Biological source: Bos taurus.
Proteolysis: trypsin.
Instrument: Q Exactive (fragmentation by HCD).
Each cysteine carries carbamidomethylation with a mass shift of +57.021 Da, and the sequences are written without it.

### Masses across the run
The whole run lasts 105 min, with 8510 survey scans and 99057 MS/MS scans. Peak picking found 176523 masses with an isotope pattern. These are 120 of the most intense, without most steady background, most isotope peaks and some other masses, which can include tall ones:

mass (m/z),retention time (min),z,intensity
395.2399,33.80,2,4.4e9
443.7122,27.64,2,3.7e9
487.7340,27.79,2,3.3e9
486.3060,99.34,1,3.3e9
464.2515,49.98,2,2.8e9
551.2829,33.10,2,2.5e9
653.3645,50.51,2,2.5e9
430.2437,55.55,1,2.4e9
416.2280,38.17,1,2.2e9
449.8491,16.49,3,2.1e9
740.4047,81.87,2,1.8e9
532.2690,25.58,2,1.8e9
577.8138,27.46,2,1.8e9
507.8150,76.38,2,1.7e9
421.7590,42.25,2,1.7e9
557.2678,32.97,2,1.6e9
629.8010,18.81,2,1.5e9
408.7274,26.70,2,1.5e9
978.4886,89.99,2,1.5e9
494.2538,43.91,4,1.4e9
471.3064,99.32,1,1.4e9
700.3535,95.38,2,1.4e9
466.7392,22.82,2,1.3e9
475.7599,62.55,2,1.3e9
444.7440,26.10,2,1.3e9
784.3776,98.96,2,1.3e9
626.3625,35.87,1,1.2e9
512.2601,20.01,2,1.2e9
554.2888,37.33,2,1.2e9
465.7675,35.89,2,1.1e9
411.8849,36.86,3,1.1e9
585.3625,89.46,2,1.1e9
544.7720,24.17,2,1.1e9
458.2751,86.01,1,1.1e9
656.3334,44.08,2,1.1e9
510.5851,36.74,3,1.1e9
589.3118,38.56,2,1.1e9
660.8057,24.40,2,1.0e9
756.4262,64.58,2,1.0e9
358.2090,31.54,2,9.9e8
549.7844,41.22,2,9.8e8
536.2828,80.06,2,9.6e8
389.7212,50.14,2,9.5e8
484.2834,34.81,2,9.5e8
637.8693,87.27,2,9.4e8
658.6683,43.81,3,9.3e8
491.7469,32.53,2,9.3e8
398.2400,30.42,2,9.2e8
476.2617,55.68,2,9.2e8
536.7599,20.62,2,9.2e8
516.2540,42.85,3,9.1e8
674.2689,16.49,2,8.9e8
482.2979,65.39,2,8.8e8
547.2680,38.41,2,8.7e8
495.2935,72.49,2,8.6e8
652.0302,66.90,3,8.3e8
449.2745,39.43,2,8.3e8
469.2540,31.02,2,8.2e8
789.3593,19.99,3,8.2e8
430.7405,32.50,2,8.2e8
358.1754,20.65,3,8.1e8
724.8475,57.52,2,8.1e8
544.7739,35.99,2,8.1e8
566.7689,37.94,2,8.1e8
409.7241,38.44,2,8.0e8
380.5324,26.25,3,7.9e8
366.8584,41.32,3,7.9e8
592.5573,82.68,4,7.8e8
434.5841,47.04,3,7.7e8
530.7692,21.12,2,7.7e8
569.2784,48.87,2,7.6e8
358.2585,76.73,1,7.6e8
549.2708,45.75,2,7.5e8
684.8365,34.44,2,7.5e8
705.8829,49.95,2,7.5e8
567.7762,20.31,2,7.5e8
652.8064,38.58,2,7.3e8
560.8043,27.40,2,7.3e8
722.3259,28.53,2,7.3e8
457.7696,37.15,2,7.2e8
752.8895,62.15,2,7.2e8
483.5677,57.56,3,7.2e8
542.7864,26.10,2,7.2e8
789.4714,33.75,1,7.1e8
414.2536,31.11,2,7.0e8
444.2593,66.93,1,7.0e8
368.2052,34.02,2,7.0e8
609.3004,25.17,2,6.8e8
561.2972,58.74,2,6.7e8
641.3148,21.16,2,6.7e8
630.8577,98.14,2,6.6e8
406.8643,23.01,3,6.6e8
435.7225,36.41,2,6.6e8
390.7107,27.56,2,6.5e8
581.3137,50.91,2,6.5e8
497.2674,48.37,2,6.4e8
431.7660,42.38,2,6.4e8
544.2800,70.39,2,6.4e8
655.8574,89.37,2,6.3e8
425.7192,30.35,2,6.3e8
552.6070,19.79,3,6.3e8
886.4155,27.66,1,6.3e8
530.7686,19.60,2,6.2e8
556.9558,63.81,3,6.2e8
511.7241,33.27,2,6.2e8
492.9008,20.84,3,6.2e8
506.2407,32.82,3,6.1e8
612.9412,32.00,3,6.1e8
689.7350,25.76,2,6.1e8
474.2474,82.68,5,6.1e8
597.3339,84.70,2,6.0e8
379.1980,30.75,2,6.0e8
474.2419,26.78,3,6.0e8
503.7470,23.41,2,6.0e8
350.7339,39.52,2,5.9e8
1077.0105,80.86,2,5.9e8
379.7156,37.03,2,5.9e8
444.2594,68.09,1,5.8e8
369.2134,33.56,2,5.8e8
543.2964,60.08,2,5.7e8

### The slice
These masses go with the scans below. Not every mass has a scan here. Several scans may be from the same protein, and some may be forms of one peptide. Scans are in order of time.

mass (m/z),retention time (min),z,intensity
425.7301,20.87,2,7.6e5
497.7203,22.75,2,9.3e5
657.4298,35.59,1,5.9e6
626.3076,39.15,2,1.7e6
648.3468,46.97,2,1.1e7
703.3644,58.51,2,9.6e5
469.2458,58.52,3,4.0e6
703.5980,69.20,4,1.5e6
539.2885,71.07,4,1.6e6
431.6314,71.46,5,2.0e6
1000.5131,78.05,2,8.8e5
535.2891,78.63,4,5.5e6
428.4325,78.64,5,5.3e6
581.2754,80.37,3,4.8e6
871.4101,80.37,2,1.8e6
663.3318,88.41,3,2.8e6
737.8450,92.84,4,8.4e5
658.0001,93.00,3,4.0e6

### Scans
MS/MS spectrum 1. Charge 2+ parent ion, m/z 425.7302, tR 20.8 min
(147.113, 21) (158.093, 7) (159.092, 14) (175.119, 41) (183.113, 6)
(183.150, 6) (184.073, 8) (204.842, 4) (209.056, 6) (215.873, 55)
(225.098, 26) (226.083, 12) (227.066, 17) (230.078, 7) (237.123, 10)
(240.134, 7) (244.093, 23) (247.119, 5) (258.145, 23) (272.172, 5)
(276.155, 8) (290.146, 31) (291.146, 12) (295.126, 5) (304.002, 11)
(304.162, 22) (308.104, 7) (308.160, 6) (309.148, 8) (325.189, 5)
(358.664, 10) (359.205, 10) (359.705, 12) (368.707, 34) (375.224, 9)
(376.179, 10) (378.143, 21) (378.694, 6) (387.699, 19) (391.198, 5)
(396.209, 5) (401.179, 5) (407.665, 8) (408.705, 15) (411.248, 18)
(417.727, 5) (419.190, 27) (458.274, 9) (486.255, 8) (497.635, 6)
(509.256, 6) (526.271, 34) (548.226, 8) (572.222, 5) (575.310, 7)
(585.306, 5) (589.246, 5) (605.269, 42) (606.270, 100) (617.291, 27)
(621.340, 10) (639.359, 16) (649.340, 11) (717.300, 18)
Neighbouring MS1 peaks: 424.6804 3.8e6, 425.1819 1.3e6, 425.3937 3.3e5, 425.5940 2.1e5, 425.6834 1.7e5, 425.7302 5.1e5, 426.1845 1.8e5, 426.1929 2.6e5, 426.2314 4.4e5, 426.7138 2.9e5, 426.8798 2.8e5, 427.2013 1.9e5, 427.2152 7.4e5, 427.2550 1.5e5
Peptide: NPIDHVR (prob. 0.98)
Protein: Deoxynucleoside triphosphate triphosphohydrolase SAMHD1 (SAMHD1, Q0VCA5)
What each peak is:
- y(1)-NH3, 158.093
- y(1), 175.119
- b(3)-NH3, 308.160
- b(3), 325.189
- y(6)-H2O 2+, 359.705
- y(6) 2+, 368.707
- y(3), 411.248
- y(4)-NH3, 509.256
- y(4), 526.271
- y(5)-H2O, 621.340
- y(5), 639.359

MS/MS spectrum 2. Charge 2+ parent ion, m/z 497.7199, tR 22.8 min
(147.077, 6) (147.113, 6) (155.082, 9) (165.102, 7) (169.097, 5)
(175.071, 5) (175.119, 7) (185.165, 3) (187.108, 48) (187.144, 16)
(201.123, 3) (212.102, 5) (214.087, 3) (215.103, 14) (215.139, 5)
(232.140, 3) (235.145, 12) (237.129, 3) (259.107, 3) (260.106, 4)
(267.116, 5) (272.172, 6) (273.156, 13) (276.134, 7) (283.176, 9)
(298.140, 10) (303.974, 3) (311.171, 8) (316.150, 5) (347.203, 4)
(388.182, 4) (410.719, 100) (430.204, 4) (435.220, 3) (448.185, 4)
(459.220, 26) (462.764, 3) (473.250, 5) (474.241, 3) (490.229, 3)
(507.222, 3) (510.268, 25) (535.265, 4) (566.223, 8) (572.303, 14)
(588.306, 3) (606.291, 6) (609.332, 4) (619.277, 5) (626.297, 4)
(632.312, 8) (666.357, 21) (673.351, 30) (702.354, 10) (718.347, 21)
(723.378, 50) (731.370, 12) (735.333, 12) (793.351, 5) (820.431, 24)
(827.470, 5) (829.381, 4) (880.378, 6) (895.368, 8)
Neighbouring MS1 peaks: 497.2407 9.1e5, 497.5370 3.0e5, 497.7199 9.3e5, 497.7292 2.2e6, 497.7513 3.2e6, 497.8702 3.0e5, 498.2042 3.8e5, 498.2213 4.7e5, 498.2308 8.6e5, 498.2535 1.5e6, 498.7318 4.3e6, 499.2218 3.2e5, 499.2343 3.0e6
Peptide: VCEVDNMK (prob. 0.90)
Protein: Deoxynucleoside triphosphate triphosphohydrolase SAMHD1 (SAMHD1, Q0VCA5)
What each peak is:
- y(1), 147.113
- b(2), 260.106
- y(7) 2+, 448.185
- y(4), 507.222
- y(5), 606.291
- y(6), 735.333
- y(7), 895.368

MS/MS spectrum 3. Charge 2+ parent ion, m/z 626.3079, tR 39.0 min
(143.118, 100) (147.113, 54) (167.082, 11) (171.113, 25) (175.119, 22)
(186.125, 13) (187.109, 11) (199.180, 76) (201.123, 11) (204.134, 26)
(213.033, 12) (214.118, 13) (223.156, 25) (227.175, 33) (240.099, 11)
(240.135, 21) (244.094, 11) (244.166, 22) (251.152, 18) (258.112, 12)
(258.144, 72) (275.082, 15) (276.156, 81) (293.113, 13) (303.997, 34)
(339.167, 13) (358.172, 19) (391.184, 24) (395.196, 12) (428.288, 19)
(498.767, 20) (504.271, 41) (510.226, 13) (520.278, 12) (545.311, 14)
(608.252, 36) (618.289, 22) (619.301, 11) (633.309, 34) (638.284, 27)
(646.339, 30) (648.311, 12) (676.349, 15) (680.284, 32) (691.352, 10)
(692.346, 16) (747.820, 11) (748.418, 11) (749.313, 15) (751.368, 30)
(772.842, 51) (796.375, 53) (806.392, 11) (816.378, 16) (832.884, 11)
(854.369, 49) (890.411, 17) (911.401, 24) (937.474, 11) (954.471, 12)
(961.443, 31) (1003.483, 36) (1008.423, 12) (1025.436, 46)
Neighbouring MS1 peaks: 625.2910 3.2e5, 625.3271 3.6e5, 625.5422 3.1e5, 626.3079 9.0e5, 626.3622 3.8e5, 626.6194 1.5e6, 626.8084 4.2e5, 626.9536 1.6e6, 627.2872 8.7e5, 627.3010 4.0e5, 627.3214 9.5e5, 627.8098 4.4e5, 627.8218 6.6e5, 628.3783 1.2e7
Peptide: LLNCIQDTM[Oxidation]K (prob. 0.99)
Protein: Deoxynucleoside triphosphate triphosphohydrolase SAMHD1 (SAMHD1, Q0VCA5)
What each peak is:
- y(1), 147.113
- a(2), 199.180
- b(2), 227.175
- y(3), 395.196
- y(4), 510.226
- y(5), 638.284
- y(6), 751.368
- y(7), 911.401
- y(8)-CH4SO, 961.443
- y(8)-NH3, 1008.423
- y(8), 1025.436

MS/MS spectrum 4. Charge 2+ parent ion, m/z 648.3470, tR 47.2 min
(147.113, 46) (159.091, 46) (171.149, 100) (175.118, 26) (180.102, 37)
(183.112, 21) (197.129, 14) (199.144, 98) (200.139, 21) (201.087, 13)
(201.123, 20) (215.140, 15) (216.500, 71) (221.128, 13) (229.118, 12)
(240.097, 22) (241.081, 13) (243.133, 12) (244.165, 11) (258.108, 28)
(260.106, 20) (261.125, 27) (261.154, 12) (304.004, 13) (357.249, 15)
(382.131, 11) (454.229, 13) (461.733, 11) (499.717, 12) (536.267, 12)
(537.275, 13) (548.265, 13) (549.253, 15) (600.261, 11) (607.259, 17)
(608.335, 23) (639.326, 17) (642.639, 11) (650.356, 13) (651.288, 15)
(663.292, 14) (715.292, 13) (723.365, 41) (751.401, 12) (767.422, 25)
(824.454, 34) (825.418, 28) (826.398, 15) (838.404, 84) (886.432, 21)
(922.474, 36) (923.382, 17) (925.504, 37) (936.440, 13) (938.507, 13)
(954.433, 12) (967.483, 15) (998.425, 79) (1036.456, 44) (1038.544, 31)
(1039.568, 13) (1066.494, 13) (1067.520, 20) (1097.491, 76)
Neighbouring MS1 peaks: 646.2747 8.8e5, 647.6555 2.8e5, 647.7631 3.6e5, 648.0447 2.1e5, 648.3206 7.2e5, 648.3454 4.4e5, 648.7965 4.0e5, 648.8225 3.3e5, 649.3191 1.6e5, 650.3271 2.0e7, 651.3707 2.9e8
Peptide: EQITGPPESPIK (prob. 0.99)
Protein: Deoxynucleoside triphosphate triphosphohydrolase SAMHD1 (SAMHD1, Q0VCA5)
What each peak is:
- y(1), 147.113
- b(2)-H2O, 240.097
- b(2)-NH3, 241.081
- b(2), 258.108
- y(3), 357.249
- b(4)-H2O, 454.229
- b(7), 723.365
- y(7), 767.422
- y(8), 824.454
- y(9), 925.504
Likely interfering peptide: LM[Oxidation]IEMDGTENK, charge 2, m/z 648.79; its peaks: b(2) 261.125, y(2) 261.154, y(5) 548.265, y(6) 663.292, y(8) 923.382, y(9) 1036.456

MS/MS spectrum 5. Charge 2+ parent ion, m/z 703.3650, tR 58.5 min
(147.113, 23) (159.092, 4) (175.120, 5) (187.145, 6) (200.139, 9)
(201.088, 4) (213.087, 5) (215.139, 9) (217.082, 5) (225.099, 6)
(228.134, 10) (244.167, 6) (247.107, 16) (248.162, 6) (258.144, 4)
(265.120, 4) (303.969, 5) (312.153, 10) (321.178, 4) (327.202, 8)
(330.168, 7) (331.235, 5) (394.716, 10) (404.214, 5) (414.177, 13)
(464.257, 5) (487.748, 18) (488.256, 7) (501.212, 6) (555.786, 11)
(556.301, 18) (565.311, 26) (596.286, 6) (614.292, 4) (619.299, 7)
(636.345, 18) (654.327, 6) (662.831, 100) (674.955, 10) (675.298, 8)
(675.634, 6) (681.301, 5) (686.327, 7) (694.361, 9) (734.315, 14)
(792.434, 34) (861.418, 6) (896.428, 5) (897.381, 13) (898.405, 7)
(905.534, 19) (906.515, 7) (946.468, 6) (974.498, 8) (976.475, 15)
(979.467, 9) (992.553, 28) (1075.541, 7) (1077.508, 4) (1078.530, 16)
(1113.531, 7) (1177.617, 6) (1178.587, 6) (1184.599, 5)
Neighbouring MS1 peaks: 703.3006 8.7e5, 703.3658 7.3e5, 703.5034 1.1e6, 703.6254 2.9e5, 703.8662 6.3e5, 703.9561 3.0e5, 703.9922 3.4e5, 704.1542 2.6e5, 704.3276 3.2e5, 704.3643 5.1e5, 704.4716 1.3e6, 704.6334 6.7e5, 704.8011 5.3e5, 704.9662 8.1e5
Peptide: FEHSLGVGYLAGR (prob. 0.99)
Protein: Deoxynucleoside triphosphate triphosphohydrolase SAMHD1 (SAMHD1, Q0VCA5)
What each peak is:
- y(1), 175.120
- int. SLG, 258.144
- int. LGVG, 327.202
- b(3), 414.177
- b(4), 501.212
- y(11)-H2O 2+, 556.301
- y(11) 2+, 565.311
- b(5)-H2O, 596.286
- b(5), 614.292
- y(6), 636.345
- p-H2O 2+, 694.361
- y(8), 792.434
- y(9), 905.534
- y(10), 992.553

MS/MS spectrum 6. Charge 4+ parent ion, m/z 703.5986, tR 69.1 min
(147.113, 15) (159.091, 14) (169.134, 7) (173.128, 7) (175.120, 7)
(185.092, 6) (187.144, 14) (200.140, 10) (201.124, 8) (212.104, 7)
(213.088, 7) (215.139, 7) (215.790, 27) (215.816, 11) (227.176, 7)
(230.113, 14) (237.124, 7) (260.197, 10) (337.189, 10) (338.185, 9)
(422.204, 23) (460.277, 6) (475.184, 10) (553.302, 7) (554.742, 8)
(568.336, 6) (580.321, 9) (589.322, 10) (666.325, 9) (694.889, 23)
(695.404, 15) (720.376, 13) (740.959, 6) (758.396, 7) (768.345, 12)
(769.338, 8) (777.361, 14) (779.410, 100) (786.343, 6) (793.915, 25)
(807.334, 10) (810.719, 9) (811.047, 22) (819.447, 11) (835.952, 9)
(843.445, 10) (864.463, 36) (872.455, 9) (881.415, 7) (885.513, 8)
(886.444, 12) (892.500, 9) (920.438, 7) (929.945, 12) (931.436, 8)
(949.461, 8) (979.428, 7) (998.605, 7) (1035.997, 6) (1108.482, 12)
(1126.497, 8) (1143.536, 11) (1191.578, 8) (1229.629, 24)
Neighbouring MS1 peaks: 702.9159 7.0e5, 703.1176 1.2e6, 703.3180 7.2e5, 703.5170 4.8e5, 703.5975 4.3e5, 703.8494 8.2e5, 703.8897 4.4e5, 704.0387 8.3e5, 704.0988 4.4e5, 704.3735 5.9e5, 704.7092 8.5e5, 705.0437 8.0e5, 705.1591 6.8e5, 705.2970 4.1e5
Peptide: ENYEHLPNEVASAKPSDVELEAELK (prob. 0.90)
Protein: Deoxynucleoside triphosphate triphosphohydrolase SAMHD1 (SAMHD1, Q0VCA5)
What each peak is:
- y(1), 147.113
- int. ASA-H2O, 212.104
- int. ASA, 230.113
- y(2), 260.197
- y(4), 460.277
- b(9)-H2O 2+, 554.742
- y(5), 589.322
- y(14) 2+, 758.396
- b(6)-H2O, 768.345
- b(6), 786.343
- y(15) 2+, 793.915
- y(16) 2+, 843.445
- b(8)-H2O, 979.428
- b(9)-H2O, 1108.482
- b(9), 1126.497
- y(11), 1229.629

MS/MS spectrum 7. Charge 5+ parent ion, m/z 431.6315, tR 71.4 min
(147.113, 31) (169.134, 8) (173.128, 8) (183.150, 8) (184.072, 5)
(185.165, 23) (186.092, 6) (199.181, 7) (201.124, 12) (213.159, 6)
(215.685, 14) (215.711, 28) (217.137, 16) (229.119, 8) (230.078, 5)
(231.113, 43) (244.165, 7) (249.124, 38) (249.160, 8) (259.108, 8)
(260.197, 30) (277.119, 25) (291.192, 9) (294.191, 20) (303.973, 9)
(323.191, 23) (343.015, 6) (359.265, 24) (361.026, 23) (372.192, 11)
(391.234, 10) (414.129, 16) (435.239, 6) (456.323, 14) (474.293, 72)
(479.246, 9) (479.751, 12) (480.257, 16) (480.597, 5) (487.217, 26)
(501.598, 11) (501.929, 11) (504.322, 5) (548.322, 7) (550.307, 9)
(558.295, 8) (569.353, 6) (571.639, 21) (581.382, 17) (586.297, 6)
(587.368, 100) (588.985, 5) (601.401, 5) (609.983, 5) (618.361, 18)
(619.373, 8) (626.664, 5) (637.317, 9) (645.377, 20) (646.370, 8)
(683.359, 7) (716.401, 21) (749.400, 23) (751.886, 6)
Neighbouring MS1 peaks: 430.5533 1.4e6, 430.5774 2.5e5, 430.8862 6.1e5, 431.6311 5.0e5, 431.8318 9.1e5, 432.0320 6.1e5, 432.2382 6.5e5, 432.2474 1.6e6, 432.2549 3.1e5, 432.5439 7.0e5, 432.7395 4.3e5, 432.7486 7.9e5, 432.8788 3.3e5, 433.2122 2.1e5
Peptide: VINDPIHGHIEFHPLLM[Oxidation]R (prob. 0.90)
Protein: Deoxynucleoside triphosphate triphosphohydrolase SAMHD1 (SAMHD1, Q0VCA5)
What each peak is:
- a(2), 185.165
- b(2), 213.159
- y(5)-CH4SO 2+, 291.192
- y(5) 2+, 323.191
- y(3), 435.239
- y(12) 3+, 501.598
- y(12) 3+ iso1, 501.929
- y(4), 548.322
- y(14) 3+, 571.639
- y(15) 3+, 609.983
- y(5), 645.377
- y(11) 2+, 683.359
- y(12) 2+, 751.886

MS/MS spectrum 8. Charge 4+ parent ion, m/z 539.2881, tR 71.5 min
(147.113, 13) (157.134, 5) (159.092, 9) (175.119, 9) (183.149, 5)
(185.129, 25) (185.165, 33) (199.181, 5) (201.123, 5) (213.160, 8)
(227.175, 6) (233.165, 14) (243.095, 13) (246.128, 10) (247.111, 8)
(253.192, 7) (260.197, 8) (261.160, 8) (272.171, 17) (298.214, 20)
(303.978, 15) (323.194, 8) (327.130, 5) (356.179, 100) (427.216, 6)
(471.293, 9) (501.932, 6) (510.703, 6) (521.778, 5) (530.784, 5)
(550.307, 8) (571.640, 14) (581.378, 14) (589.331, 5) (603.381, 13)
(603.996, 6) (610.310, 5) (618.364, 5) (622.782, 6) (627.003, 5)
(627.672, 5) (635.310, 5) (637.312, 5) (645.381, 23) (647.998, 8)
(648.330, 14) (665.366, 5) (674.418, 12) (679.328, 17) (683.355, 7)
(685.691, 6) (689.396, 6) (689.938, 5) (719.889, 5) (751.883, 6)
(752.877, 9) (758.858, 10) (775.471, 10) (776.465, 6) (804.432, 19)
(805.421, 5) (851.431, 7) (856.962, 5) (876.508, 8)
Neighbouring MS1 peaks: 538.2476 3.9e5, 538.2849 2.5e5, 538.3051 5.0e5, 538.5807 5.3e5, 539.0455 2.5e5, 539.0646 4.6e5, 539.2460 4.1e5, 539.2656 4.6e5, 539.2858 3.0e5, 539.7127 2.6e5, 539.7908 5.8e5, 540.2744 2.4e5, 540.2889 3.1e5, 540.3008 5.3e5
The same neutral mass as scan 7, in a different charge state and at about the same time. The peaks in common include that scan's b(2), y(5), y(5) 2+, y(11) 2+, y(12) 2+ and y(14) 3+.
Peptide: VINDPIHGHIEFHPLLM[Oxidation]R (prob. 0.90)
Protein: Deoxynucleoside triphosphate triphosphohydrolase SAMHD1 (SAMHD1, Q0VCA5)
What each peak is:
- y(1), 175.119
- a(2), 185.165
- b(2), 213.160
- y(5) 2+, 323.194
- y(14) 3+, 571.640
- y(5)-CH4SO, 581.378
- y(5), 645.381
- y(16) 3+, 647.998
- y(16) 3+ iso1, 648.330
- y(11) 2+, 683.355
- y(17) 3+, 685.691
- y(12)-CH4SO 2+, 719.889
- y(12) 2+, 751.883
- b(15)-H2O 2+, 851.431
- y(14) 2+, 856.962

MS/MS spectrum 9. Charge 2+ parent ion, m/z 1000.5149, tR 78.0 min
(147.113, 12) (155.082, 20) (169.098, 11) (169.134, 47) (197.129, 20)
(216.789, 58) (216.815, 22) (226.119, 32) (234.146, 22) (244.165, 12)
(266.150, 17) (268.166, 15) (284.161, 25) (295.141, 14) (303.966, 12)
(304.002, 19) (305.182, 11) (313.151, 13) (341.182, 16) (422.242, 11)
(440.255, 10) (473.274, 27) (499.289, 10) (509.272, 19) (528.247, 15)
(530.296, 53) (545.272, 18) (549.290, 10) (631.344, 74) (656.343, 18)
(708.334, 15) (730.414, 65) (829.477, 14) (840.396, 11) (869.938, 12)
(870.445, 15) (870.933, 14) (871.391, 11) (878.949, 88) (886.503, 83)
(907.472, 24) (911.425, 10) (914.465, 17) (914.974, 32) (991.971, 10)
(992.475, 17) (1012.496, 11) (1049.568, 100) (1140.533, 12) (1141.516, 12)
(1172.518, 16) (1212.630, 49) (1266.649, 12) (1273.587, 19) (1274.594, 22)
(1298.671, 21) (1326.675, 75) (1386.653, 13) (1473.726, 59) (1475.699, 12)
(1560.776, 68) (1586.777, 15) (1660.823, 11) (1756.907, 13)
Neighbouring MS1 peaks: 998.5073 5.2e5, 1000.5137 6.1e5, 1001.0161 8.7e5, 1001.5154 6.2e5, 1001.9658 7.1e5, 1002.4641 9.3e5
Peptide: ATAPVSFNYYGVVTGPAASK (prob. 0.99)
Protein: BRO1 domain-containing protein BROX (BROX, A0AAA9S9F0)
What each peak is:
- y(1), 147.113
- b(2)-H2O, 155.082
- int. AP, 169.098
- int. PV-CO, 169.134
- int. PV, 197.129
- b(3)-H2O, 226.119
- y(2), 234.146
- int. PVS-H2O, 266.150
- int. APV, 268.166
- int. PVS, 284.161
- y(3), 305.182
- b(4), 341.182
- b(5)-H2O, 422.242
- b(5), 440.255
- y(5), 473.274
- b(6)-H2O, 509.272
- y(6), 530.296
- int. PVSFN, 545.272
- y(7), 631.344
- b(7)-H2O, 656.343
- int. PVSFNY, 708.334
- y(8), 730.414
- y(9), 829.477
- y(17)-NH3 2+, 870.445
- y(17) 2+, 878.949
- y(10), 886.503
- y(18) 2+, 914.465
- y(18) 2+ iso1, 914.974
- y(11), 1049.568
- y(12), 1212.630
- y(13), 1326.675
- y(15), 1560.776
- y(17), 1756.907

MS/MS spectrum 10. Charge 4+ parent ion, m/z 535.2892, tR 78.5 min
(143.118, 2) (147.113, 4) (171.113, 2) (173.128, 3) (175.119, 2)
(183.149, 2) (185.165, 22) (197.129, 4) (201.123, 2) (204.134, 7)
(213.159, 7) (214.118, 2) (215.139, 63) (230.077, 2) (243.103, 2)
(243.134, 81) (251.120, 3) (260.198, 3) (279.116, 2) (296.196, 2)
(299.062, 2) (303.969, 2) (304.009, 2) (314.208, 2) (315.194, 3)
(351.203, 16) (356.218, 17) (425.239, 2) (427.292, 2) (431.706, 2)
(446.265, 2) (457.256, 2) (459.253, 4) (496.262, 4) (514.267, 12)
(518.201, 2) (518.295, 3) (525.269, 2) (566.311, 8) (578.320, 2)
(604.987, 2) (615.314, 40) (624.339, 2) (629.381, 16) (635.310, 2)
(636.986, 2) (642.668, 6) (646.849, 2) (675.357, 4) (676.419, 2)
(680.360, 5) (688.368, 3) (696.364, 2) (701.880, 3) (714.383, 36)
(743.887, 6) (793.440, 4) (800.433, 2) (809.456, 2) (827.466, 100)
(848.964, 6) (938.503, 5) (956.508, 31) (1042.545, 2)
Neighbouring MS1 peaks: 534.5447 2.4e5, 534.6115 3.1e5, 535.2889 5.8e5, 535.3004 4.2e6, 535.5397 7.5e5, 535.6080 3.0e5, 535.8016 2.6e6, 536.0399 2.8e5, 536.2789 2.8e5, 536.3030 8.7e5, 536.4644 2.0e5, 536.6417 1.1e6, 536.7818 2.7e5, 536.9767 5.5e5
Relative to scan 7, this peptide measures about 15.99 Da lighter. Recurring here: that scan's b(2). Shifted by that mass, divided by the ion's charge: scan 7's y(5) to 629.381, y(5) 2+ to 315.194, y(11) 2+ to 675.357, y(12) 2+ to 743.887, y(12) 3+ to 496.262.
Peptide: VINDPIHGHIEFHPLLMR (prob. 0.99)
Protein: Deoxynucleoside triphosphate triphosphohydrolase SAMHD1 (SAMHD1, Q0VCA5)
What each peak is:
- y(1), 175.119
- a(2), 185.165
- b(2), 213.159
- y(5) 2+, 315.194
- y(7) 2+, 457.256
- y(12) 3+, 496.262
- y(14) 3+, 566.311
- y(9) 2+, 578.320
- y(5), 629.381
- y(16) 3+, 642.668
- y(10) 2+, 646.849
- y(11) 2+, 675.357
- y(17) 3+, 680.360
- y(12) 2+, 743.887
- y(13) 2+, 800.433
- y(14) 2+, 848.964
- y(8), 1042.545
Likely interfering peptide: IELVTYFGK, charge 2, m/z 535.30; its peaks: y(1) 147.113, y(2) 204.134, b(2) 243.134, y(3) 351.203, b(3) 356.218, y(4) 514.267, y(5) 615.314, y(6) 714.383, y(7) 827.466, y(8) 956.508

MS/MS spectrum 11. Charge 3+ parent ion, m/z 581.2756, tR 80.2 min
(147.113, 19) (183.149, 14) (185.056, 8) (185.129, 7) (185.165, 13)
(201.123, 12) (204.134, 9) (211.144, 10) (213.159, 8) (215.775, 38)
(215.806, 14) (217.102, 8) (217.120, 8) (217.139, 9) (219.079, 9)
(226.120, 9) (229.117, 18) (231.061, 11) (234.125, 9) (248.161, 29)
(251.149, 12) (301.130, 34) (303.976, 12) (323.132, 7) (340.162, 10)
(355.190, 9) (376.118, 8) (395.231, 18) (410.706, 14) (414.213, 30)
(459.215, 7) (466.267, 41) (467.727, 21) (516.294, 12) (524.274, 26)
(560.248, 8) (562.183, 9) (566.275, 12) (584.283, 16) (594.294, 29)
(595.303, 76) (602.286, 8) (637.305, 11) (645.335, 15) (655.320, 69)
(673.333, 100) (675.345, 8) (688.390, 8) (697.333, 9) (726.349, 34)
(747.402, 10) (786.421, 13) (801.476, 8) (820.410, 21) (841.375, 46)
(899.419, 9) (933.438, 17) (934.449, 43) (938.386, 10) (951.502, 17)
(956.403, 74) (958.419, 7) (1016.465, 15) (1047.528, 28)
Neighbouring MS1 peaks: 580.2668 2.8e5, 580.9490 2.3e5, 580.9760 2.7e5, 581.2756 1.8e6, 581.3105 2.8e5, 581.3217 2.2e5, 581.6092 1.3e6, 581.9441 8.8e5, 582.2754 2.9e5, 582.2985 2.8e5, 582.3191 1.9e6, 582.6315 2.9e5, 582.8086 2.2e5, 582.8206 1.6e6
Peptide: YHISTAIDDMEAFTK (prob. 0.99)
Protein: Deoxynucleoside triphosphate triphosphohydrolase SAMHD1 (SAMHD1, Q0VCA5)
What each peak is:
- y(1), 147.113
- int. AI, 185.129
- int. IS, 201.123
- int. ID, 229.117
- int. DD, 231.061
- y(2), 248.161
- int. HI, 251.149
- b(2), 301.130
- int. DME, 376.118
- y(3), 395.231
- b(3), 414.213
- y(4), 466.267
- b(5)-H2O, 584.283
- y(5), 595.303
- b(5), 602.286
- a(6), 645.335
- b(6)-H2O, 655.320
- b(6), 673.333
- y(6), 726.349
- b(7), 786.421
- y(7), 841.375
- y(8)-H2O, 938.386
- y(8), 956.403
- b(9), 1016.465

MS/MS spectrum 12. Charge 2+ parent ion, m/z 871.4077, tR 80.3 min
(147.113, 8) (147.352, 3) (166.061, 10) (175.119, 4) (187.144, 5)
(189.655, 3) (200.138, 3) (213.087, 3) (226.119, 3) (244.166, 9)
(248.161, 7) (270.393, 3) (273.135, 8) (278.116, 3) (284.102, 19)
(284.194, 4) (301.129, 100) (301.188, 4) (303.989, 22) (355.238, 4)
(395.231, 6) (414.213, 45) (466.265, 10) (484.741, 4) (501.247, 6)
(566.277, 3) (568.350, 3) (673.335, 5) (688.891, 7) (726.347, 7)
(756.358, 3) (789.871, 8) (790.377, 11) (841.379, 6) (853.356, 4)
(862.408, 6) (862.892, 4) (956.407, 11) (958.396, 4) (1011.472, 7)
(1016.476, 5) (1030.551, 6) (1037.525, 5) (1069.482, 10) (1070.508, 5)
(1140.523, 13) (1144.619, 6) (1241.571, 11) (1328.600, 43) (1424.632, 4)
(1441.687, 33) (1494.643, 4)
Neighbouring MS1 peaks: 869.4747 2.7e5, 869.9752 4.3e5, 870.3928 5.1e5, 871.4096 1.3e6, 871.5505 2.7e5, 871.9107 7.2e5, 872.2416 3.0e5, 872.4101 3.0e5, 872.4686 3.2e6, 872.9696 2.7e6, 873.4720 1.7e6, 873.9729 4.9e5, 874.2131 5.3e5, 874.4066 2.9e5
Same neutral mass as scan 11, in a different charge state and at about the same time. Shared peaks include that scan's b(9), y(1), y(2), y(3), y(4), y(6), y(7) and y(8).
Peptide: YHISTAIDDMEAFTK (prob. 0.99)
Protein: Deoxynucleoside triphosphate triphosphohydrolase SAMHD1 (SAMHD1, Q0VCA5)
What each peak is:
- y(1), 147.113
- y(2), 248.161
- a(2), 273.135
- b(2), 301.129
- y(3), 395.231
- b(3), 414.213
- y(4), 466.265
- b(4), 501.247
- b(6), 673.335
- y(6), 726.347
- y(14) 2+, 789.871
- y(14) 2+ iso1, 790.377
- y(7), 841.379
- p-H2O 2+, 862.408
- p-NH3 2+, 862.892
- y(8), 956.407
- b(9), 1016.476
- y(9), 1069.482
- y(10), 1140.523
- y(11), 1241.571
- y(12), 1328.600
- y(13), 1441.687
- b(13), 1494.643

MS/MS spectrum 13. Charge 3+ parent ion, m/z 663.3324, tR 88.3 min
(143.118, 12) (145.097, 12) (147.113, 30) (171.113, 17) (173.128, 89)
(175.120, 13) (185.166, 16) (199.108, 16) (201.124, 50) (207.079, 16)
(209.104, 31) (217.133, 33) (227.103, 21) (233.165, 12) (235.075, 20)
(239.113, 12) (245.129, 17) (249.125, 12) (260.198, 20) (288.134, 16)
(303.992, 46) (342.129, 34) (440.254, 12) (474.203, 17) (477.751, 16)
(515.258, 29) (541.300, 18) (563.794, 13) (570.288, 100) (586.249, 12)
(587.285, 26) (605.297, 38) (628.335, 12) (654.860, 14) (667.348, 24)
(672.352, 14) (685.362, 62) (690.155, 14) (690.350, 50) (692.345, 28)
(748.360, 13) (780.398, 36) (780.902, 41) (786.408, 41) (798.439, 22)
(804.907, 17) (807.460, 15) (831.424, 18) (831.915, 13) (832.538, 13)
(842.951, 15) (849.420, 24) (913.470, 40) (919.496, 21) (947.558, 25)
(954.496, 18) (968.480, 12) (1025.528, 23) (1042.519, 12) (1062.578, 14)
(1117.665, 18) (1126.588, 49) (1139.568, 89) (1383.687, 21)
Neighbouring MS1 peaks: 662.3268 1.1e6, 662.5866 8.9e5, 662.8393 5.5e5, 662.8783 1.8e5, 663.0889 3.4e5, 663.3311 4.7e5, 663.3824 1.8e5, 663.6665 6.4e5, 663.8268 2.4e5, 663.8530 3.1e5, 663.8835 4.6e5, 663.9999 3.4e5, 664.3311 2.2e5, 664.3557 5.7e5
Peptide: M[Oxidation]SGSLLPFPEDLGISSHGK (prob. 0.99)
Protein: Deoxynucleoside triphosphate triphosphohydrolase SAMHD1 (SAMHD1, Q0VCA5)
What each peak is:
- y(1), 147.113
- a(2), 207.079
- b(2), 235.075
- y(5)-H2O 2+, 249.125
- int. PED, 342.129
- b(5)-H2O, 474.203
- y(5), 515.258
- b(6)-CH4SO, 541.300
- y(11) 2+, 570.288
- int. PFPED, 586.249
- b(6)-H2O, 587.285
- b(6), 605.297
- y(6), 628.335
- y(7)-H2O, 667.348
- y(7), 685.362
- y(13) 2+, 692.345
- y(8), 798.439
- b(8), 849.420
- y(9), 913.470
- y(10), 1042.519
- y(11), 1139.568
- y(13), 1383.687
Likely interfering peptide: TVTAM[Oxidation]DVVYALK, charge 2, m/z 663.85; its peaks: b(2) 201.124, y(2) 260.198, y(7) 807.460, y(8) 954.496, y(9) 1025.528, y(10) 1126.588

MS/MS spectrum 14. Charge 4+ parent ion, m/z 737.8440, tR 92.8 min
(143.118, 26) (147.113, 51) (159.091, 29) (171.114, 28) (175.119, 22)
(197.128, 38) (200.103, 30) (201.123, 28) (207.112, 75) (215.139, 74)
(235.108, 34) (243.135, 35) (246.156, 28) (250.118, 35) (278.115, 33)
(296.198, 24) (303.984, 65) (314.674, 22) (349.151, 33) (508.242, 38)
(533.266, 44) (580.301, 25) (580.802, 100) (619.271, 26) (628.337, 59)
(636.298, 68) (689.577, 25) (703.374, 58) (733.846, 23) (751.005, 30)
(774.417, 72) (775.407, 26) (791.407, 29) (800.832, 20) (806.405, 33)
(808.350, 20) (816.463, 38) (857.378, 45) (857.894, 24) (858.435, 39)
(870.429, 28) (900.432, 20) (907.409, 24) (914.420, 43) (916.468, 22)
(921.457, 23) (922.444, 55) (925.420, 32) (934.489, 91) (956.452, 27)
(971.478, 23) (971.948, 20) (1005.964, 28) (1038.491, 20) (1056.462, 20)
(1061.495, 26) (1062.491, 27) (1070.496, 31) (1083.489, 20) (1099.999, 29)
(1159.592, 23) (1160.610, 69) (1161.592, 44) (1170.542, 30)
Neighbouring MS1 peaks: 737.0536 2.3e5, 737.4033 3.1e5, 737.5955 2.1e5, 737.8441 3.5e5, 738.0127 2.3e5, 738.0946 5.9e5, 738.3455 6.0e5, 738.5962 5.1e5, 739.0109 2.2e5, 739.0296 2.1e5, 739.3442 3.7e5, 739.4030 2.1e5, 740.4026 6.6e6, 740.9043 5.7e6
Peptide: WTHEQGSVMMFEHLINSNGLQDVM[Oxidation]K selected as M+1 (prob. 0.85); alternatively anything else (prob. 0.15)
Protein: Deoxynucleoside triphosphate triphosphohydrolase SAMHD1 (SAMHD1, Q0VCA5)
What each peak is:
- y(1), 147.113
- imm(W), 159.091
- y(4), 508.242
- y(5)-NH3, 619.271
- y(5), 636.298
- b(13) 2+, 800.832
- y(7), 806.405
- b(7)-H2O, 808.350
- b(14) 2+, 857.378
- b(8)-H2O, 907.409
- b(8), 925.420
- b(17)-NH3 2+, 1005.964
- b(9), 1056.462
- y(18) 2+, 1061.495
- b(18)-H2O 2+, 1062.491
- b(19) 2+, 1099.999

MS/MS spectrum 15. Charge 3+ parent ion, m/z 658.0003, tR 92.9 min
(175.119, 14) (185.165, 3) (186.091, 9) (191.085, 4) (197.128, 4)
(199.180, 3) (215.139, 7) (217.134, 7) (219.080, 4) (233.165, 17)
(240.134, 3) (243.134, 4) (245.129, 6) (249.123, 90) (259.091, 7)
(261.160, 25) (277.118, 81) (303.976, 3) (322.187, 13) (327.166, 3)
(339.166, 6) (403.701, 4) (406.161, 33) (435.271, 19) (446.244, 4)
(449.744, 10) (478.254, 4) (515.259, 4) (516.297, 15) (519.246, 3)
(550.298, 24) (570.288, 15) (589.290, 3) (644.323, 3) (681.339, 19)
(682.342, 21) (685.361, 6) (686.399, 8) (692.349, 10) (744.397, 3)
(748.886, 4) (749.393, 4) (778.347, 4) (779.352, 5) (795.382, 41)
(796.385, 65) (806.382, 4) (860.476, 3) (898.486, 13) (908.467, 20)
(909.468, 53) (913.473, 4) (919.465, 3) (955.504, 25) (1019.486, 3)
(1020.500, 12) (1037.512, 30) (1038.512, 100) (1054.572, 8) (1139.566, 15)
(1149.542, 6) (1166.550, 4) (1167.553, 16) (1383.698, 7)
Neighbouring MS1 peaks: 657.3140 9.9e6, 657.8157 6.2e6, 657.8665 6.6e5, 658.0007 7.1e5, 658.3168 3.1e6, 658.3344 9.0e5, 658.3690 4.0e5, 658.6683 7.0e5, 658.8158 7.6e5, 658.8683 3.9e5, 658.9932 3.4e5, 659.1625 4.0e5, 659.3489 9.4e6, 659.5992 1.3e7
Against scan 13, the neutral mass is about 16.00 Da lighter. Shared peaks include scan 13's y(5), y(7), y(9), y(11), y(11) 2+, y(13) and y(13) 2+. Moved by the same mass: scan 13's b(2) to 219.080.
Peptide: MSGSLLPFPEDLGISSHGK (prob. 0.90)
Protein: Deoxynucleoside triphosphate triphosphohydrolase SAMHD1 (SAMHD1, Q0VCA5)
What each peak is:
- a(2), 191.085
- b(2), 219.080
- y(5)-H2O 2+, 249.123
- y(5), 515.259
- y(11) 2+, 570.288
- y(7), 685.361
- y(13) 2+, 692.349
- y(14) 2+, 748.886
- y(14) 2+ iso1, 749.393
- y(9), 913.473
- y(11), 1139.566
- y(13), 1383.698
Likely interfering peptide: FEELNMDLFR, charge 2, m/z 657.31; its peaks: y(1) 175.119, b(2) 277.118, y(2) 322.187, b(3) 406.161, y(3) 435.271, b(4) 519.246, y(4) 550.298, y(5) 681.339, y(6) 795.382, y(7) 908.467, y(8) 1037.512, y(9) 1166.550

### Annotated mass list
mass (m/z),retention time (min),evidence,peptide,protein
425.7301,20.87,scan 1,NPIDHVR,SAMHD1
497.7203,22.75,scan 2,VCEVDNMK,SAMHD1
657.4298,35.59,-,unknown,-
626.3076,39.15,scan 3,LLNCIQDTM[Oxidation]K,SAMHD1
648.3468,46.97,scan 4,EQITGPPESPIK,SAMHD1
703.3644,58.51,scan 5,FEHSLGVGYLAGR,SAMHD1
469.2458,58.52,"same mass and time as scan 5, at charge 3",FEHSLGVGYLAGR,SAMHD1
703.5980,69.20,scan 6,ENYEHLPNEVASAKPSDVELEAELK,SAMHD1
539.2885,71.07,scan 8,VINDPIHGHIEFHPLLM[Oxidation]R,SAMHD1
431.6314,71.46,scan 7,VINDPIHGHIEFHPLLM[Oxidation]R,SAMHD1
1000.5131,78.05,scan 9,ATAPVSFNYYGVVTGPAASK,BROX
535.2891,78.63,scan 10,VINDPIHGHIEFHPLLMR,SAMHD1
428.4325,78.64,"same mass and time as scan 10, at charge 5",VINDPIHGHIEFHPLLMR,SAMHD1
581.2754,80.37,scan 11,YHISTAIDDMEAFTK,SAMHD1
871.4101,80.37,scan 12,YHISTAIDDMEAFTK,SAMHD1
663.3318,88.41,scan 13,M[Oxidation]SGSLLPFPEDLGISSHGK,SAMHD1
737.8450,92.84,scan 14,WTHEQGSVMMFEHLINSNGLQDVM[Oxidation]K selected as M+1,SAMHD1
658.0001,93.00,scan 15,MSGSLLPFPEDLGISSHGK,SAMHD1

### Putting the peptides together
- Scans 1, 2, 3, 4, 5, 6, 7, 8, 10, 11, 12, 13, 14 and 15: 10 peptides of Deoxynucleoside triphosphate triphosphohydrolase SAMHD1 (SAMHD1, Q0VCA5). These scans cover residues 73-91, 95-122, 153-165, 219-243, 258-269, 329-336, 396-410, 459-483 and 502-508 of its 589 residues.